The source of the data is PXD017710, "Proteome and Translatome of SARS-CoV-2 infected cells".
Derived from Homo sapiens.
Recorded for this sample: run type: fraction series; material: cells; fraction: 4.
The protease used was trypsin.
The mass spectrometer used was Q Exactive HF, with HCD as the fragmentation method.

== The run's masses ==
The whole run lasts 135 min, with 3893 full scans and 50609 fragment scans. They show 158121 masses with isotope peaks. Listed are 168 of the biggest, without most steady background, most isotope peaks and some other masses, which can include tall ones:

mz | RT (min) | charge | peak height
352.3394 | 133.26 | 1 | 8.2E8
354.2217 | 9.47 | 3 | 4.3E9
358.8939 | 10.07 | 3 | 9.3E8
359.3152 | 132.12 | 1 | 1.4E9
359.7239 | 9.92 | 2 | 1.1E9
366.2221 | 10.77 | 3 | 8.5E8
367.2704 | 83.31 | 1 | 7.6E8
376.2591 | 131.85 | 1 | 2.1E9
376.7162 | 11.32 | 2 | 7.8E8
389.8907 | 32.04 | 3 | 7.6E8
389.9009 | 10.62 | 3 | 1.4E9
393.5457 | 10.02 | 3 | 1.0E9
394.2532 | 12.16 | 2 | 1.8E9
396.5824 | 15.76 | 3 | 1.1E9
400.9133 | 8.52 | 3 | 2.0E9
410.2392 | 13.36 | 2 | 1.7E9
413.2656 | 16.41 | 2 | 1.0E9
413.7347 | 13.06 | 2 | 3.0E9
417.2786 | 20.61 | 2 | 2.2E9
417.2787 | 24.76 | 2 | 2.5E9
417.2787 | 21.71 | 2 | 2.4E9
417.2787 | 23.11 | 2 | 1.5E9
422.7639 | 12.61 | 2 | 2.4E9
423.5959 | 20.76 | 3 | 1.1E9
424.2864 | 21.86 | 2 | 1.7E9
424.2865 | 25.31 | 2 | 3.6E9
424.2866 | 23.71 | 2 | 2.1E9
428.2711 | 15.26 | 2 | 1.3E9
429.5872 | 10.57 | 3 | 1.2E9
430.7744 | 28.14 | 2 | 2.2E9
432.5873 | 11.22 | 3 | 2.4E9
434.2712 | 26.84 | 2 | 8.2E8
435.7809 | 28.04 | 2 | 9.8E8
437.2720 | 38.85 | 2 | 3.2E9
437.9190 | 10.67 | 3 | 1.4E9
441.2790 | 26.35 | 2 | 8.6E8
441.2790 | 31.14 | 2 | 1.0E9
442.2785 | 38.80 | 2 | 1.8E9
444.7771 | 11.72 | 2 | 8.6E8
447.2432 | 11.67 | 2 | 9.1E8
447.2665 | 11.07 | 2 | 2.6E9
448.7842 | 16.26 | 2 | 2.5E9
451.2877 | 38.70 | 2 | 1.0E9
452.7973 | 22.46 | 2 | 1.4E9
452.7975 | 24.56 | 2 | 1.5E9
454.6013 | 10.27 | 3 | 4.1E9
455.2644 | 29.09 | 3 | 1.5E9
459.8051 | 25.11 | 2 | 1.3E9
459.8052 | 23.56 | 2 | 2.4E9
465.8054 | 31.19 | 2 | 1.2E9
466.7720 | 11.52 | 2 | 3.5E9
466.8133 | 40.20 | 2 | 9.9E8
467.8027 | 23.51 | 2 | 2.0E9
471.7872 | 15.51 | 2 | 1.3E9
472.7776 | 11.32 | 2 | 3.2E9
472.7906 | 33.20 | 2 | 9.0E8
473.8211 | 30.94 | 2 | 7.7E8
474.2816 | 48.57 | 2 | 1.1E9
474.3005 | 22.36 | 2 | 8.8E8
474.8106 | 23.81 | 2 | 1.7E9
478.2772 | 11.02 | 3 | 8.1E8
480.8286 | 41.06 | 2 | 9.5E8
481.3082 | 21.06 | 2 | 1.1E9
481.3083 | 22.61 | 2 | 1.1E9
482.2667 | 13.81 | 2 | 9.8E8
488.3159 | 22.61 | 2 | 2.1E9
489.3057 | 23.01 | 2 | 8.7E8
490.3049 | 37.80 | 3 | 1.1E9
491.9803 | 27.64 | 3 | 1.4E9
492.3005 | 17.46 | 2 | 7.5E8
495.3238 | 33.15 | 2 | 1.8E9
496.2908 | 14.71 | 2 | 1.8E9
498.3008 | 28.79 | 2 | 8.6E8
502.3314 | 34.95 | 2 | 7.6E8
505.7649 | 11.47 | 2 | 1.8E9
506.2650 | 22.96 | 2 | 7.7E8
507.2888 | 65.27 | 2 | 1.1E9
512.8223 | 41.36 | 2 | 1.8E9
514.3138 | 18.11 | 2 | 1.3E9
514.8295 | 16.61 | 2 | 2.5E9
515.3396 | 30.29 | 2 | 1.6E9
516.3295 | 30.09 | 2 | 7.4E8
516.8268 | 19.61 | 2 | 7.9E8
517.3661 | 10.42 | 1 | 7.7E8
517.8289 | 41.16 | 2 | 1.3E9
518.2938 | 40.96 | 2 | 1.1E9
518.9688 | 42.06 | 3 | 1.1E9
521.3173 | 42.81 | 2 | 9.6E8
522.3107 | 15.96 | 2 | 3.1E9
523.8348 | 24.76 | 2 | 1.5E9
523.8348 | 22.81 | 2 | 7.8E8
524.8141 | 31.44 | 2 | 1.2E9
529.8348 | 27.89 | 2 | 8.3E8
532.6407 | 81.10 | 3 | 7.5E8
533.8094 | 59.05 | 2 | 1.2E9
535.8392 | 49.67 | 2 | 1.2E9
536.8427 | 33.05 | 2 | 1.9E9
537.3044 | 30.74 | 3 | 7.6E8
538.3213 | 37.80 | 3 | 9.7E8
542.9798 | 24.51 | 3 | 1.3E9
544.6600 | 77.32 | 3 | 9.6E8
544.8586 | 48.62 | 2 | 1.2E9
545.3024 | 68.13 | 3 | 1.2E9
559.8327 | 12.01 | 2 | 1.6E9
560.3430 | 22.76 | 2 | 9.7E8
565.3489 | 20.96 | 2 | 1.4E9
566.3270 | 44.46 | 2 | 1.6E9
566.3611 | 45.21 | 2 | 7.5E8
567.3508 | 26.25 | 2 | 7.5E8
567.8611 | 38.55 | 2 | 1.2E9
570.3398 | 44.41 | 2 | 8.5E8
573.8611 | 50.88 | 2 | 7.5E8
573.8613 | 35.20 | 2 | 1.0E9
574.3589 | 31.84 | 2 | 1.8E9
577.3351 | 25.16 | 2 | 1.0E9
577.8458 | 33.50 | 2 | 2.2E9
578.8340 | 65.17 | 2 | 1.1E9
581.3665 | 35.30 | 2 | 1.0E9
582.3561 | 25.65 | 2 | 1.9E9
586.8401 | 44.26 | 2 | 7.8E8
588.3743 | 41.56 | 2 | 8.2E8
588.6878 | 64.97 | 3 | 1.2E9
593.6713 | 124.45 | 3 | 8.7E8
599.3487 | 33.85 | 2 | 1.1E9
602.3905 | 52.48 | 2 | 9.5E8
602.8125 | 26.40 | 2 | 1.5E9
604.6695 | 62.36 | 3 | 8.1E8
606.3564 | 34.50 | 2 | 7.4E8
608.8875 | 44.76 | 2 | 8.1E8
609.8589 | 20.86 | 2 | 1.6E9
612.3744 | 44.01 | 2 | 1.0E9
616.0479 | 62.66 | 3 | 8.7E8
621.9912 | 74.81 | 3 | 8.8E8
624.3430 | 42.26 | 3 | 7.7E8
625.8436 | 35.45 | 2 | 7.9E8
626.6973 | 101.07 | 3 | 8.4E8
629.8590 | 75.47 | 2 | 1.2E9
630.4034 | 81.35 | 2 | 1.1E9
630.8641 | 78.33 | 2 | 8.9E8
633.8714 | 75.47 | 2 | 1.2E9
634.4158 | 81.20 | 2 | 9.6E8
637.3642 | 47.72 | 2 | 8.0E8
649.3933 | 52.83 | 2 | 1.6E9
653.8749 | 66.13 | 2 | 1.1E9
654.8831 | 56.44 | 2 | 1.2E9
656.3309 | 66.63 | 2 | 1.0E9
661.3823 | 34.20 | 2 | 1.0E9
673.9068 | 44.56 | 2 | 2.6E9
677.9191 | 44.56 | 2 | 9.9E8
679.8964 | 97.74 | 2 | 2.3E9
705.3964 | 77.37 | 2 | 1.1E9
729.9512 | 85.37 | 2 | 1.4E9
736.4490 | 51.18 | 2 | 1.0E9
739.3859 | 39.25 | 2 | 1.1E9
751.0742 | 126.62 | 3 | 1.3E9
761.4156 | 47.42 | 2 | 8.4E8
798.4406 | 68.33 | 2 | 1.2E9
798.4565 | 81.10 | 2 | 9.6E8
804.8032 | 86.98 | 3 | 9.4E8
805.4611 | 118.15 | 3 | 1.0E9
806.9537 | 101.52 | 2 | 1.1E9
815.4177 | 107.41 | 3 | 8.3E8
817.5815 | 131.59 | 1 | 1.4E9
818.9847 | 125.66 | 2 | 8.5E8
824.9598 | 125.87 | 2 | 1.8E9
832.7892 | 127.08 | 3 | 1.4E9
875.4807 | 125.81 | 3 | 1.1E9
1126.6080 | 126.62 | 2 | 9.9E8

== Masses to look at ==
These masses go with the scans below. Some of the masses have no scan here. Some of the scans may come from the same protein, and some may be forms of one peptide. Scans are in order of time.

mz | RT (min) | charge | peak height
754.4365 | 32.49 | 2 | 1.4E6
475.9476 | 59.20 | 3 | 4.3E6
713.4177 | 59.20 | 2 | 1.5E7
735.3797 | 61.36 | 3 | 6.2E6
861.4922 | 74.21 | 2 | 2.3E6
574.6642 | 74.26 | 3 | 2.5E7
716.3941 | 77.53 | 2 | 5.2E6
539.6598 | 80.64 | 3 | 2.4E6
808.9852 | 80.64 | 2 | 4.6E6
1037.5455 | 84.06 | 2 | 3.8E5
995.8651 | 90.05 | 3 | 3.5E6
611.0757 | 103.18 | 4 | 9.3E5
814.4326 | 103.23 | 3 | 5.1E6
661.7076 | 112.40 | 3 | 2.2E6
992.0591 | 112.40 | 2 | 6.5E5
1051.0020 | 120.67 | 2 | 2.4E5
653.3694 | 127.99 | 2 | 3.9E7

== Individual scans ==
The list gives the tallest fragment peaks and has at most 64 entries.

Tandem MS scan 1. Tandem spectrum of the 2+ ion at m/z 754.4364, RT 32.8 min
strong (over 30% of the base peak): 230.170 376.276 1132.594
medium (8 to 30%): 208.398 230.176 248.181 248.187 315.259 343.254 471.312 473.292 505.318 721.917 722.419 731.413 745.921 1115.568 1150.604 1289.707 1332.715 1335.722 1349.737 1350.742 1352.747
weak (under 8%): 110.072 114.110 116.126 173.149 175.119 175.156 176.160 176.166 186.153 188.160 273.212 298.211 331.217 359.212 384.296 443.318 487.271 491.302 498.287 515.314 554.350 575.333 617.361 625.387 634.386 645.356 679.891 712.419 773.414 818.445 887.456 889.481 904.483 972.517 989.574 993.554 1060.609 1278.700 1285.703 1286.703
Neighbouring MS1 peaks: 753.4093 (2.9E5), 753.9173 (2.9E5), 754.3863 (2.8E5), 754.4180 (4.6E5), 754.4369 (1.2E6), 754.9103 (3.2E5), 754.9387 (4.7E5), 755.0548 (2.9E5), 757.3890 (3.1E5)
Labelled peaks:
whole tag: 230.170
a1: 331.217
b1: 359.212
y1: 376.276
y2-H2O: 473.292
y2: 491.302
b2-NH3: 498.287
b2: 515.314
y7^2+: 575.333
a3: 634.386
b3-NH3: 645.356
precursor-NH3^2+: 745.921
b4-NH3: 773.414
b5-NH3: 887.456
b5: 904.483
y6: 993.554
b7-NH3: 1115.568
b7: 1132.594
Potential peptides:
1. [+229.1629]-ERFQNLDK[+229.1629] (0.98)
Protein: Actin-related protein 2/3 complex subunit 1B (ARPC1B, O15143)

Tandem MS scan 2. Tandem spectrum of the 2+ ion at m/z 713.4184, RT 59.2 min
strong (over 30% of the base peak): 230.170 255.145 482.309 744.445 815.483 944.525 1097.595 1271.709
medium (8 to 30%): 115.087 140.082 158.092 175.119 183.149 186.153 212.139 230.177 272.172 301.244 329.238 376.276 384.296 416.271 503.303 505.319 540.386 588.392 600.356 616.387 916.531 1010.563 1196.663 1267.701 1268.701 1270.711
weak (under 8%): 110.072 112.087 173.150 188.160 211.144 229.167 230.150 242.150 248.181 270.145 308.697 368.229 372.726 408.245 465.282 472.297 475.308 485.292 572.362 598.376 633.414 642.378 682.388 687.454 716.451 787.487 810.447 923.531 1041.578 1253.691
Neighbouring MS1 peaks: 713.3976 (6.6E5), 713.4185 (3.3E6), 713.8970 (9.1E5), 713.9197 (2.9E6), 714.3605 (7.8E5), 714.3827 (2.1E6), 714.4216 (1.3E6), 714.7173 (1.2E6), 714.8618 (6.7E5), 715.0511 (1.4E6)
Labelled peaks:
Imm-R-NH3: 112.087
y1-NH3: 158.092
y1: 175.119
internal-PL-CO: 183.149
internal-PL: 211.144
whole tag: 230.170
internal-LQ: 242.150
y2-NH3: 255.145
y2: 272.172
a1: 301.244
b1: 329.238
y3-NH3: 368.229
b2: 416.271
y4-NH3: 465.282
a3: 475.308
y4: 482.309
b3-H2O: 485.292
b3: 503.303
a4: 588.392
b4-H2O: 598.376
b4: 616.387
y6: 682.388
a5: 716.451
b5: 744.445
a6: 787.487
y7: 810.447
b6: 815.483
a7: 916.531
y8: 923.531
b7: 944.525
y9: 1010.563
b8: 1041.578
y10: 1097.595
Potential peptides:
1. [+229.1629]-VSSLQAEPLPR (0.99)
Protein: Rab3 GTPase-activating protein non-catalytic subunit (RAB3GAP2, Q9H2M9)

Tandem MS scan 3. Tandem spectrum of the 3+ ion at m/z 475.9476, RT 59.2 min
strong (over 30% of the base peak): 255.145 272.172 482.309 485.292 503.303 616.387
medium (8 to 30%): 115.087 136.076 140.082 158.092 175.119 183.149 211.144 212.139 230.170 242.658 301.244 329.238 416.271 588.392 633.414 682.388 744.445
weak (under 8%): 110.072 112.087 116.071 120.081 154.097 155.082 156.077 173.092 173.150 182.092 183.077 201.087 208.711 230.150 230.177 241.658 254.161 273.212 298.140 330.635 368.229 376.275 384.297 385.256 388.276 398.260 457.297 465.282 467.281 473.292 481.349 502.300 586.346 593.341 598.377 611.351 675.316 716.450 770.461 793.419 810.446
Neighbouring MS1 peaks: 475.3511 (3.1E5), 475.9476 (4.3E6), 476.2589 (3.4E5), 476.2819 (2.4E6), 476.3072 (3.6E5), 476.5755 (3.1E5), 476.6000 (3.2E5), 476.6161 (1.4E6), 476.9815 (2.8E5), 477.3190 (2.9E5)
The same neutral mass as scan 2, at another charge and at about the same time. Shared peaks include scan 2's b3, b4, b5, y1, y2, y4, y6 and y7.
Labelled peaks:
Imm-R-NH3: 112.087
y1-NH3: 158.092
internal-AE-CO: 173.092
y1: 175.119
internal-AE-H2O: 183.077
internal-PL-CO: 183.149
internal-AE: 201.087
internal-PL: 211.144
whole tag: 230.170
y4^2+: 241.658
y2-H2O: 254.161
y2-NH3: 255.145
y2: 272.172
internal-AEP: 298.140
a1: 301.244
b1: 329.238
y3-NH3: 368.229
y3: 385.256
a2: 388.276
b2-H2O: 398.260
b2: 416.271
y4-NH3: 465.282
y4: 482.309
b3-H2O: 485.292
b3: 503.303
a4: 588.392
y5-H2O: 593.341
b4-H2O: 598.377
y5: 611.351
b4: 616.387
y6: 682.388
a5: 716.450
b5: 744.445
y7-NH3: 793.419
y7: 810.446
Potential peptides:
1. [+229.1629]-VSSLQAEPLPR (0.99)
Protein: Rab3 GTPase-activating protein non-catalytic subunit (RAB3GAP2, Q9H2M9)

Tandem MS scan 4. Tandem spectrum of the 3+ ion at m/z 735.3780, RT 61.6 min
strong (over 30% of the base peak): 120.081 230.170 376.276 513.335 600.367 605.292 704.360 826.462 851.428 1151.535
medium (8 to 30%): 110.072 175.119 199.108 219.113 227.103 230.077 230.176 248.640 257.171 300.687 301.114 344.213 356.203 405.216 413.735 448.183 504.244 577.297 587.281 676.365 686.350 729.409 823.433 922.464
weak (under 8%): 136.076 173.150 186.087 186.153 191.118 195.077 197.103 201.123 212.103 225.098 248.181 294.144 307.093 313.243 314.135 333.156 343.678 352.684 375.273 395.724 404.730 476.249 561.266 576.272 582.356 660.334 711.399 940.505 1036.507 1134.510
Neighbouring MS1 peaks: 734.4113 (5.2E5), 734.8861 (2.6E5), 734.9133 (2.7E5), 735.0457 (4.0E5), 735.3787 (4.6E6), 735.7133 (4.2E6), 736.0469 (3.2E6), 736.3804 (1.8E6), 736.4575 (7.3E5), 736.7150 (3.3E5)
Labelled peaks:
Imm-H: 110.072
Imm-F: 120.081
internal-AN: 186.087
internal-FA-CO: 191.118
internal-SH-CO: 197.103
internal-PE-CO: 199.108
internal-TV: 201.123
internal-NP: 212.103
internal-FA: 219.113
internal-SH: 225.098
internal-PE: 227.103
internal-ND: 230.077
whole tag: 230.170
y2^2+: 257.171
y3^2+: 300.687
internal-AND: 301.114
internal-PES: 314.135
internal-FAN: 333.156
b1: 344.213
y4-H2O^2+: 356.203
y1: 376.276
y5-H2O^2+: 404.730
y5^2+: 413.735
internal-FAND: 448.183
a2: 476.249
b2: 504.244
y2: 513.335
a3: 577.297
y3-H2O: 582.356
b3-H2O: 587.281
y3: 600.367
b3: 605.292
a4: 676.365
b4-H2O: 686.350
b4: 704.360
y4-H2O: 711.399
y4: 729.409
a5: 823.433
y5: 826.462
b5: 851.428
b6: 922.464
y6: 940.505
b7: 1036.507
b8-NH3: 1134.510
b8: 1151.535
Potential peptides:
1. [+229.1629]-NC[+57.0215]TVFANDLNPESHK[+229.1629] (0.99)
Protein: tRNA (guanine(37)-N(1))-methyltransferase (TRMT5, Q32P41)

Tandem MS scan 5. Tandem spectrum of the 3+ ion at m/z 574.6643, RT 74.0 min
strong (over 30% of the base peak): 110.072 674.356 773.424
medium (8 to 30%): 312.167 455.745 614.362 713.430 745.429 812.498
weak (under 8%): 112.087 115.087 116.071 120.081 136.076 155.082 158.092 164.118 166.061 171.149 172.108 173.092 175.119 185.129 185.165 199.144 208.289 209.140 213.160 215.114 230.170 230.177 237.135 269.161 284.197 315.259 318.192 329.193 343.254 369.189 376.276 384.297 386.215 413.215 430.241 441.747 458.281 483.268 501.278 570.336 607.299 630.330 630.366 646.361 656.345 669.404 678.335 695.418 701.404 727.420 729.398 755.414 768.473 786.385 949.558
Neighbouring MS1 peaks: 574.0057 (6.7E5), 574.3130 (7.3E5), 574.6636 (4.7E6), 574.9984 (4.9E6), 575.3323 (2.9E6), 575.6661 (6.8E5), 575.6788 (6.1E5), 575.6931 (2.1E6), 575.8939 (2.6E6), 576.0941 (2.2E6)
Labelled peaks:
Imm-H: 110.072
Imm-R-NH3: 112.087
internal-PG: 155.082
y1-NH3: 158.092
internal-VV-CO: 171.149
internal-AT: 173.092
y1: 175.119
internal-IA: 185.129
internal-VI-CO: 185.165
internal-VV: 199.144
internal-VH-CO: 209.140
internal-VI: 213.160
y2-NH3: 215.114
whole tag: 230.170
internal-VH: 237.135
internal-VIA: 284.197
y3-NH3: 312.167
a1: 315.259
y3: 329.193
b1: 343.254
y4-NH3: 413.215
y4: 430.241
b6^2+: 455.745
b2: 458.281
y5-H2O: 483.268
y5: 501.278
y6: 614.362
a4: 646.361
b4-H2O: 656.345
b4: 674.356
y7-H2O: 695.418
y7: 713.430
a5: 745.429
b5-H2O: 755.414
b5: 773.424
y8: 812.498
y9: 949.558
Potential peptides:
1. [+229.1629]-LDDTVHVVIATPGR (0.99)
Protein: Probable ATP-dependent RNA helicase DDX6 (DDX6, P26196)

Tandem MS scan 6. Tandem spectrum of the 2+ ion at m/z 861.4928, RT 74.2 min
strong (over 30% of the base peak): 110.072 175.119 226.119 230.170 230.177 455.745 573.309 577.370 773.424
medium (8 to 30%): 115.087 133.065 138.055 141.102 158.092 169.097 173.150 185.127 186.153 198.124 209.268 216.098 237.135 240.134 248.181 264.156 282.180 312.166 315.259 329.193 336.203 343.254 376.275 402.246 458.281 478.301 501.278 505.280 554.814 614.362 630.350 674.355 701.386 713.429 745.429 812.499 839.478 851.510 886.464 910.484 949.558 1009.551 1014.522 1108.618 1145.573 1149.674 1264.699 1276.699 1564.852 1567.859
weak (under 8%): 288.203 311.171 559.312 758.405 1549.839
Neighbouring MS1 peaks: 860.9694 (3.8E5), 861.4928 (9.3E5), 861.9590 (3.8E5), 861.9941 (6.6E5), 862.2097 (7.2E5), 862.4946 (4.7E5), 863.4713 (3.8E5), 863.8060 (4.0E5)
Same neutral mass as scan 5, in a different charge state and at about the same time. Shared peaks include that scan's b5, y1, y3, y5, y6, y7, y8 and y9.
Labelled peaks:
Imm-H: 110.072
y1-NH3: 158.092
y1: 175.119
whole tag: 230.170
y3-NH3: 312.166
a1: 315.259
y3: 329.193
internal-VHV: 336.203
b1: 343.254
b2: 458.281
y5: 501.278
b7^2+: 505.280
b8^2+: 554.814
b3: 573.309
y6: 614.362
b4: 674.355
y7: 713.429
a5: 745.429
b5: 773.424
y8: 812.499
b6: 910.484
y9: 949.558
b7: 1009.551
b8: 1108.618
y11: 1149.674
y12: 1264.699
Potential peptides:
1. [+229.1629]-LDDTVHVVIATPGR (0.99)
Protein: Probable ATP-dependent RNA helicase DDX6 (DDX6, P26196)

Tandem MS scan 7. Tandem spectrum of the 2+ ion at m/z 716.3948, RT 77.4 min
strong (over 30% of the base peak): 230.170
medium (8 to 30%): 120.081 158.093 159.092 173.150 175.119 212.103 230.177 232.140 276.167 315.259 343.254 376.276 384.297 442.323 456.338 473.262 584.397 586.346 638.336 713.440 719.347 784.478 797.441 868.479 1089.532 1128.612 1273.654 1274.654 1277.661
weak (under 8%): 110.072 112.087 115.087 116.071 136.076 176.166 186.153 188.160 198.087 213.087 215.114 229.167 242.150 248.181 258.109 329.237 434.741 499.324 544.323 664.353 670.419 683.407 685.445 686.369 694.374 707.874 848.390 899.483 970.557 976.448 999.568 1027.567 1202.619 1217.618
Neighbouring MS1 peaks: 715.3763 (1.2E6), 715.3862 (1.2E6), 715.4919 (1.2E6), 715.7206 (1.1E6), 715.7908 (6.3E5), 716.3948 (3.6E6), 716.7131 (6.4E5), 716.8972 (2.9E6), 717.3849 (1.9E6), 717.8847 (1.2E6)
Labelled peaks:
Imm-R-NH3: 112.087
y1-NH3: 158.093
Imm-W: 159.092
y1: 175.119
y2-NH3: 215.114
whole tag: 230.170
y2: 232.140
a1: 315.259
b1: 343.254
b2: 456.338
b3: 584.397
a4: 685.445
precursor-NH3^2+: 707.874
b4: 713.440
y6: 719.347
b5: 784.478
y7: 848.390
b6: 970.557
y8: 976.448
y9: 1089.532
Potential peptides:
1. [+229.1629]-ILQEAWTEGR (0.99)
Protein: Translation initiation factor eIF2B subunit delta (EIF2B4, Q9UI10)

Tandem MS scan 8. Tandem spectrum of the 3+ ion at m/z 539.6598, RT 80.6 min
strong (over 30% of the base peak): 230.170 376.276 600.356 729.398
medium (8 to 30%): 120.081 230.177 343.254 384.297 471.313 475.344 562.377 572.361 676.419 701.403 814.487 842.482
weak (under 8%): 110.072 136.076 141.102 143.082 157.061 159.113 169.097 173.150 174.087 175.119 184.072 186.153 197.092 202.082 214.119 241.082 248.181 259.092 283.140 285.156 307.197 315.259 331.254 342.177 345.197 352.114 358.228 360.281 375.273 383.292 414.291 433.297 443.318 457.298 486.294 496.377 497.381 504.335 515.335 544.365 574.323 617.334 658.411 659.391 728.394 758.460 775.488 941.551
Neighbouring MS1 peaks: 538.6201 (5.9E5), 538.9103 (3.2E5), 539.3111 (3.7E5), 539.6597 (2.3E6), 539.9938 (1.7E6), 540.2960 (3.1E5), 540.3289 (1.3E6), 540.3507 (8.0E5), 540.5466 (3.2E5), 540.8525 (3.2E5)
Labelled peaks:
internal-NS-CO: 174.087
internal-NS-H2O: 184.072
internal-NS: 202.082
internal-VN: 214.119
whole tag: 230.170
internal-EE-H2O: 241.082
internal-EE: 259.092
a1: 315.259
b1: 343.254
y1: 376.276
a2: 443.318
b2: 471.313
y2: 475.344
y3-H2O: 544.365
y3: 562.377
a3: 572.361
b3: 600.356
y4-H2O: 658.411
y4-NH3: 659.391
y4: 676.419
a4: 701.403
b4: 729.398
y5-NH3: 758.460
y5: 775.488
a5: 814.487
b5: 842.482
b6: 941.551
Potential peptides:
1. [+229.1629]-LQEEIVNSVK[+229.1629] (0.99)
Protein: Iron-sulfur clusters transporter ABCB7, mitochondrial (ABCB7, O75027)

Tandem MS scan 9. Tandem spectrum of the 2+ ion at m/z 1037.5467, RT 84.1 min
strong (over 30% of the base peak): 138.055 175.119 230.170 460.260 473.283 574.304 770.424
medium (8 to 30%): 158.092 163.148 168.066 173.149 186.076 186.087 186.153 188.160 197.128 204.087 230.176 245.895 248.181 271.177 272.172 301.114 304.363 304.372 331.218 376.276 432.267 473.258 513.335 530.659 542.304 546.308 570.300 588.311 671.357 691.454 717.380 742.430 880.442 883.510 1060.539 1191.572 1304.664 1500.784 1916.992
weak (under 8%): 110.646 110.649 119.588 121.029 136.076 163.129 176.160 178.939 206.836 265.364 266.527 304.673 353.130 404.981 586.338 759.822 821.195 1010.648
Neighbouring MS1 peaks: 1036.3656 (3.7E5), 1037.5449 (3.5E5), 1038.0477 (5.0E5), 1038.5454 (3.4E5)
Labelled peaks:
y1-NH3: 158.092
y1: 175.119
internal-GQ: 186.087
internal-PV: 197.128
whole tag: 230.170
y2-NH3: 271.177
internal-QN[+0.9840]G: 301.114
b1: 331.218
a2: 432.267
b2: 460.260
y4: 473.283
a3: 546.308
b3: 574.304
y5: 588.311
b4: 671.357
a5: 742.430
b5: 770.424
b6: 883.510
y10: 1060.539
y11: 1191.572
y12: 1304.664
y14: 1500.784
Potential peptides:
1. [+229.1629]-TENPVIMGLSSQN[+0.9840]GQLR (0.98)
Protein: Probable ATP-dependent RNA helicase DDX6 (DDX6, P26196)

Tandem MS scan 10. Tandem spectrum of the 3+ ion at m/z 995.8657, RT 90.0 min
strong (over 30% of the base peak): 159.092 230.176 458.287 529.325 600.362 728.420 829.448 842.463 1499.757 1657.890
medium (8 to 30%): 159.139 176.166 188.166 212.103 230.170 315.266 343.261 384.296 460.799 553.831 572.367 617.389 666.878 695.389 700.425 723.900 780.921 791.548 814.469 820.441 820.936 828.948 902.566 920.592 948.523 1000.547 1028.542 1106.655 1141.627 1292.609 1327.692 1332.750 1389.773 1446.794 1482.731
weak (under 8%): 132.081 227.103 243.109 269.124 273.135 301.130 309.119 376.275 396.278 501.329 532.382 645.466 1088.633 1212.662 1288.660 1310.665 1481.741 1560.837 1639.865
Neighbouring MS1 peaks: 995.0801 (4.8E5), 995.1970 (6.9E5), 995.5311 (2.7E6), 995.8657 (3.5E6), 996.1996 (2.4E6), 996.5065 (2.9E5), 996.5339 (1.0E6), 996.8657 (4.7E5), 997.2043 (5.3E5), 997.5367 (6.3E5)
Labelled peaks: none
Potential peptides: no reliable match

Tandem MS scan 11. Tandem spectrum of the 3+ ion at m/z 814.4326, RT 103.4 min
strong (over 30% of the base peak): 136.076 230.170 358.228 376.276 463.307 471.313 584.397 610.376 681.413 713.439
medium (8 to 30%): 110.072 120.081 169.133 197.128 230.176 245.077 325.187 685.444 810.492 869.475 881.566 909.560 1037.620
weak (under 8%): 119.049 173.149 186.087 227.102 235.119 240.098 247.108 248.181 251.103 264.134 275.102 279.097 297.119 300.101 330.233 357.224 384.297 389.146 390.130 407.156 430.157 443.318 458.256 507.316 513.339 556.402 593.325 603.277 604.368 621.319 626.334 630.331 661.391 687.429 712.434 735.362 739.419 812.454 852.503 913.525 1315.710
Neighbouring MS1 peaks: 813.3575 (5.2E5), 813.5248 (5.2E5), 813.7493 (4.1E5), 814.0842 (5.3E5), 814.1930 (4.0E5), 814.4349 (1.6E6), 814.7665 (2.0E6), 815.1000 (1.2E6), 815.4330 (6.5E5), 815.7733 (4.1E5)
Labelled peaks:
Imm-F: 120.081
Imm-Y: 136.076
internal-PV-CO: 169.133
internal-QG: 186.087
internal-PV: 197.128
internal-EP: 227.102
whole tag: 230.170
internal-DE: 245.077
internal-YD-CO: 251.103
internal-YD: 279.097
internal-PVQ: 325.187
a1: 330.233
b1: 358.228
y1: 376.276
internal-QYD: 407.156
internal-DEQG: 430.157
a2: 443.318
y2: 463.307
b2: 471.313
a3: 556.402
b3: 584.397
internal-PVQYD: 603.277
y3: 610.376
y4: 681.413
a4: 685.444
b4: 713.439
b5: 810.492
y5: 812.454
y6: 869.475
a6: 881.566
b6: 909.560
b7: 1037.620
b9: 1315.710
Potential peptides:
1. [+229.1629]-QLIEPVQYDEQGMAFSK[+229.1629] (0.99)
Protein: Small ribosomal subunit protein uS9m (MRPS9, P82933)

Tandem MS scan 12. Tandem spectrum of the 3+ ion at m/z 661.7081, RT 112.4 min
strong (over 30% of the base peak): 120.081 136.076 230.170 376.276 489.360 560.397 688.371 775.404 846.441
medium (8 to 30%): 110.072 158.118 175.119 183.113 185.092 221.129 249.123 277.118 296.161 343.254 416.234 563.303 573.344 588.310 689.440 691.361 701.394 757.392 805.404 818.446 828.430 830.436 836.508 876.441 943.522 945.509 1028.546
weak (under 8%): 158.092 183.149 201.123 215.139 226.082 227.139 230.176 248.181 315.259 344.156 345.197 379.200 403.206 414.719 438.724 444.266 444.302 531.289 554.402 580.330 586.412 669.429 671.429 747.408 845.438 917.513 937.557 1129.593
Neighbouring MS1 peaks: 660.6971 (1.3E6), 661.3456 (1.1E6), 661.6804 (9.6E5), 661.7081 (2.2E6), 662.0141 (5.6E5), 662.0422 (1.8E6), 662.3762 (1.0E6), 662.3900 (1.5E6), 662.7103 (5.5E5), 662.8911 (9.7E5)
Labelled peaks:
Imm-F: 120.081
internal-VT-H2O: 183.113
internal-VT: 201.123
internal-TF-CO: 221.129
whole tag: 230.170
internal-TF: 249.123
internal-FE: 277.118
a1: 315.259
b1: 343.254
y1: 376.276
b2: 444.302
y2: 489.360
y3: 560.397
b3: 573.344
y4-H2O: 671.429
b4: 688.371
y4: 689.440
a5: 747.408
b5-H2O: 757.392
b5: 775.404
a6: 818.446
b6-H2O: 828.430
y5: 836.508
b6: 846.441
a7: 917.513
y6: 937.557
b7: 945.509
b8-H2O: 1028.546
b9-H2O: 1129.593
Potential peptides:
1. [+229.1629]-ITEDSAVTTFEALK[+229.1629] (0.99)
Protein: E3 ubiquitin-protein ligase RNF220 (RNF220, Q5VTB9)
Likely also present: [+229.1629]-DAFQNAYLELGGLGER, 3+, precursor 661.34. Ions: y1 175.119, b2 416.234, y5 531.289, b3 563.303, y6 588.310, b4 691.361, y7 701.394, b5 805.404, y8 830.436, b6 876.441, y9 943.522

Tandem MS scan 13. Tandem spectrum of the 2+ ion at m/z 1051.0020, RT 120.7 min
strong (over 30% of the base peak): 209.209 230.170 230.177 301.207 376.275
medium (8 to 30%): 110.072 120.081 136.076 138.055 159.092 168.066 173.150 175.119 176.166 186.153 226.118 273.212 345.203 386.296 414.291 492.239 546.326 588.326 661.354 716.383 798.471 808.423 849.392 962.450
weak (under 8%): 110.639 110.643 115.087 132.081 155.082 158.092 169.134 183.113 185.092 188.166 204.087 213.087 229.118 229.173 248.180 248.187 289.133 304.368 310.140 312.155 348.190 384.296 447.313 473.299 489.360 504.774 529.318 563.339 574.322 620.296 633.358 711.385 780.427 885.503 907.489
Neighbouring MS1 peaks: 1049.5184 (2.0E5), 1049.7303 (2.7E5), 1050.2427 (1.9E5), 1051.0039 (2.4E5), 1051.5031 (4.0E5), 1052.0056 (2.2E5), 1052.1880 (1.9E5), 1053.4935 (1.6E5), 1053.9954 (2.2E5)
Labelled peaks:
Imm-F: 120.081
y1-NH3: 158.092
Imm-W: 159.092
y1: 175.119
whole tag: 230.170
a1: 273.212
y2-NH3: 289.133
b1: 301.207
internal-FVT: 348.190
a2: 386.296
b2: 414.291
y3: 492.239
a3: 546.326
b3: 574.322
a4: 633.358
b4: 661.354
a5: 780.427
b5: 808.423
y6: 849.392
b6: 907.489
Potential peptides:
1. [+229.1629]-ALC[+57.0215]SFVTEDEVEWMR (0.99)
Protein: Small ribosomal subunit protein uS9m (MRPS9, P82933)

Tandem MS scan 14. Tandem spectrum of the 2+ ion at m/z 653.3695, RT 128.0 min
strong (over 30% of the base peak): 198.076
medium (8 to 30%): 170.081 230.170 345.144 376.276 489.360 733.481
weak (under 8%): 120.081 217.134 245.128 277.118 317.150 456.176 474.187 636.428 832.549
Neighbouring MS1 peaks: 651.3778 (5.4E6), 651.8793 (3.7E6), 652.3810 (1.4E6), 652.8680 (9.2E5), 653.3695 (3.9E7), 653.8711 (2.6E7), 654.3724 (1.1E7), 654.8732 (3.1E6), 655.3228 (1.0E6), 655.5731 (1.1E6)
Labelled peaks: none
Potential peptides: unassigned

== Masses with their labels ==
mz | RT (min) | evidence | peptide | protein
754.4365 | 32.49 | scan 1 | [+229.1629]-ERFQNLDK[+229.1629] | ARPC1B
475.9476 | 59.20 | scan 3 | [+229.1629]-VSSLQAEPLPR | RAB3GAP2
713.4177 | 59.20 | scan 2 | [+229.1629]-VSSLQAEPLPR | RAB3GAP2
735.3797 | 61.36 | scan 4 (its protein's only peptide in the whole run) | [+229.1629]-NC[+57.0215]TVFANDLNPESHK[+229.1629] | TRMT5 (rests on one peptide)
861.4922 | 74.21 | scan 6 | [+229.1629]-LDDTVHVVIATPGR | DDX6
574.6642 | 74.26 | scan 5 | [+229.1629]-LDDTVHVVIATPGR | DDX6
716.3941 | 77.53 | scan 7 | [+229.1629]-ILQEAWTEGR | EIF2B4
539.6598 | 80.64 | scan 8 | [+229.1629]-LQEEIVNSVK[+229.1629] | ABCB7
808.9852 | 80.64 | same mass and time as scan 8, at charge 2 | [+229.1629]-LQEEIVNSVK[+229.1629] | ABCB7
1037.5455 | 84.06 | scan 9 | [+229.1629]-TENPVIMGLSSQN[+0.9840]GQLR | DDX6
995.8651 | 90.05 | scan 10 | unlabelled | -
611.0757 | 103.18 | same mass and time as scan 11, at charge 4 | [+229.1629]-QLIEPVQYDEQGMAFSK[+229.1629] | MRPS9
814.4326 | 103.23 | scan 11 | [+229.1629]-QLIEPVQYDEQGMAFSK[+229.1629] | MRPS9
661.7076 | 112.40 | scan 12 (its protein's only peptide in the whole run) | [+229.1629]-ITEDSAVTTFEALK[+229.1629] | RNF220 (rests on one peptide)
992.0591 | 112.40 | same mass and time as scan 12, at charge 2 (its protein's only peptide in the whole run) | [+229.1629]-ITEDSAVTTFEALK[+229.1629] | RNF220 (rests on one peptide)
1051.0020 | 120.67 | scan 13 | [+229.1629]-ALC[+57.0215]SFVTEDEVEWMR | MRPS9
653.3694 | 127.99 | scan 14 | unlabelled | -

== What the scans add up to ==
- Scans 5, 6 and 9: 2 peptides of Probable ATP-dependent RNA helicase DDX6 (DDX6, P26196). These scans cover residues 6-22 and 212-225 of its 483 residues.
- Scans 11 and 13: 2 peptides of Small ribosomal subunit protein uS9m (MRPS9, P82933). These scans cover residues 255-271 and 351-365 of its 396 residues.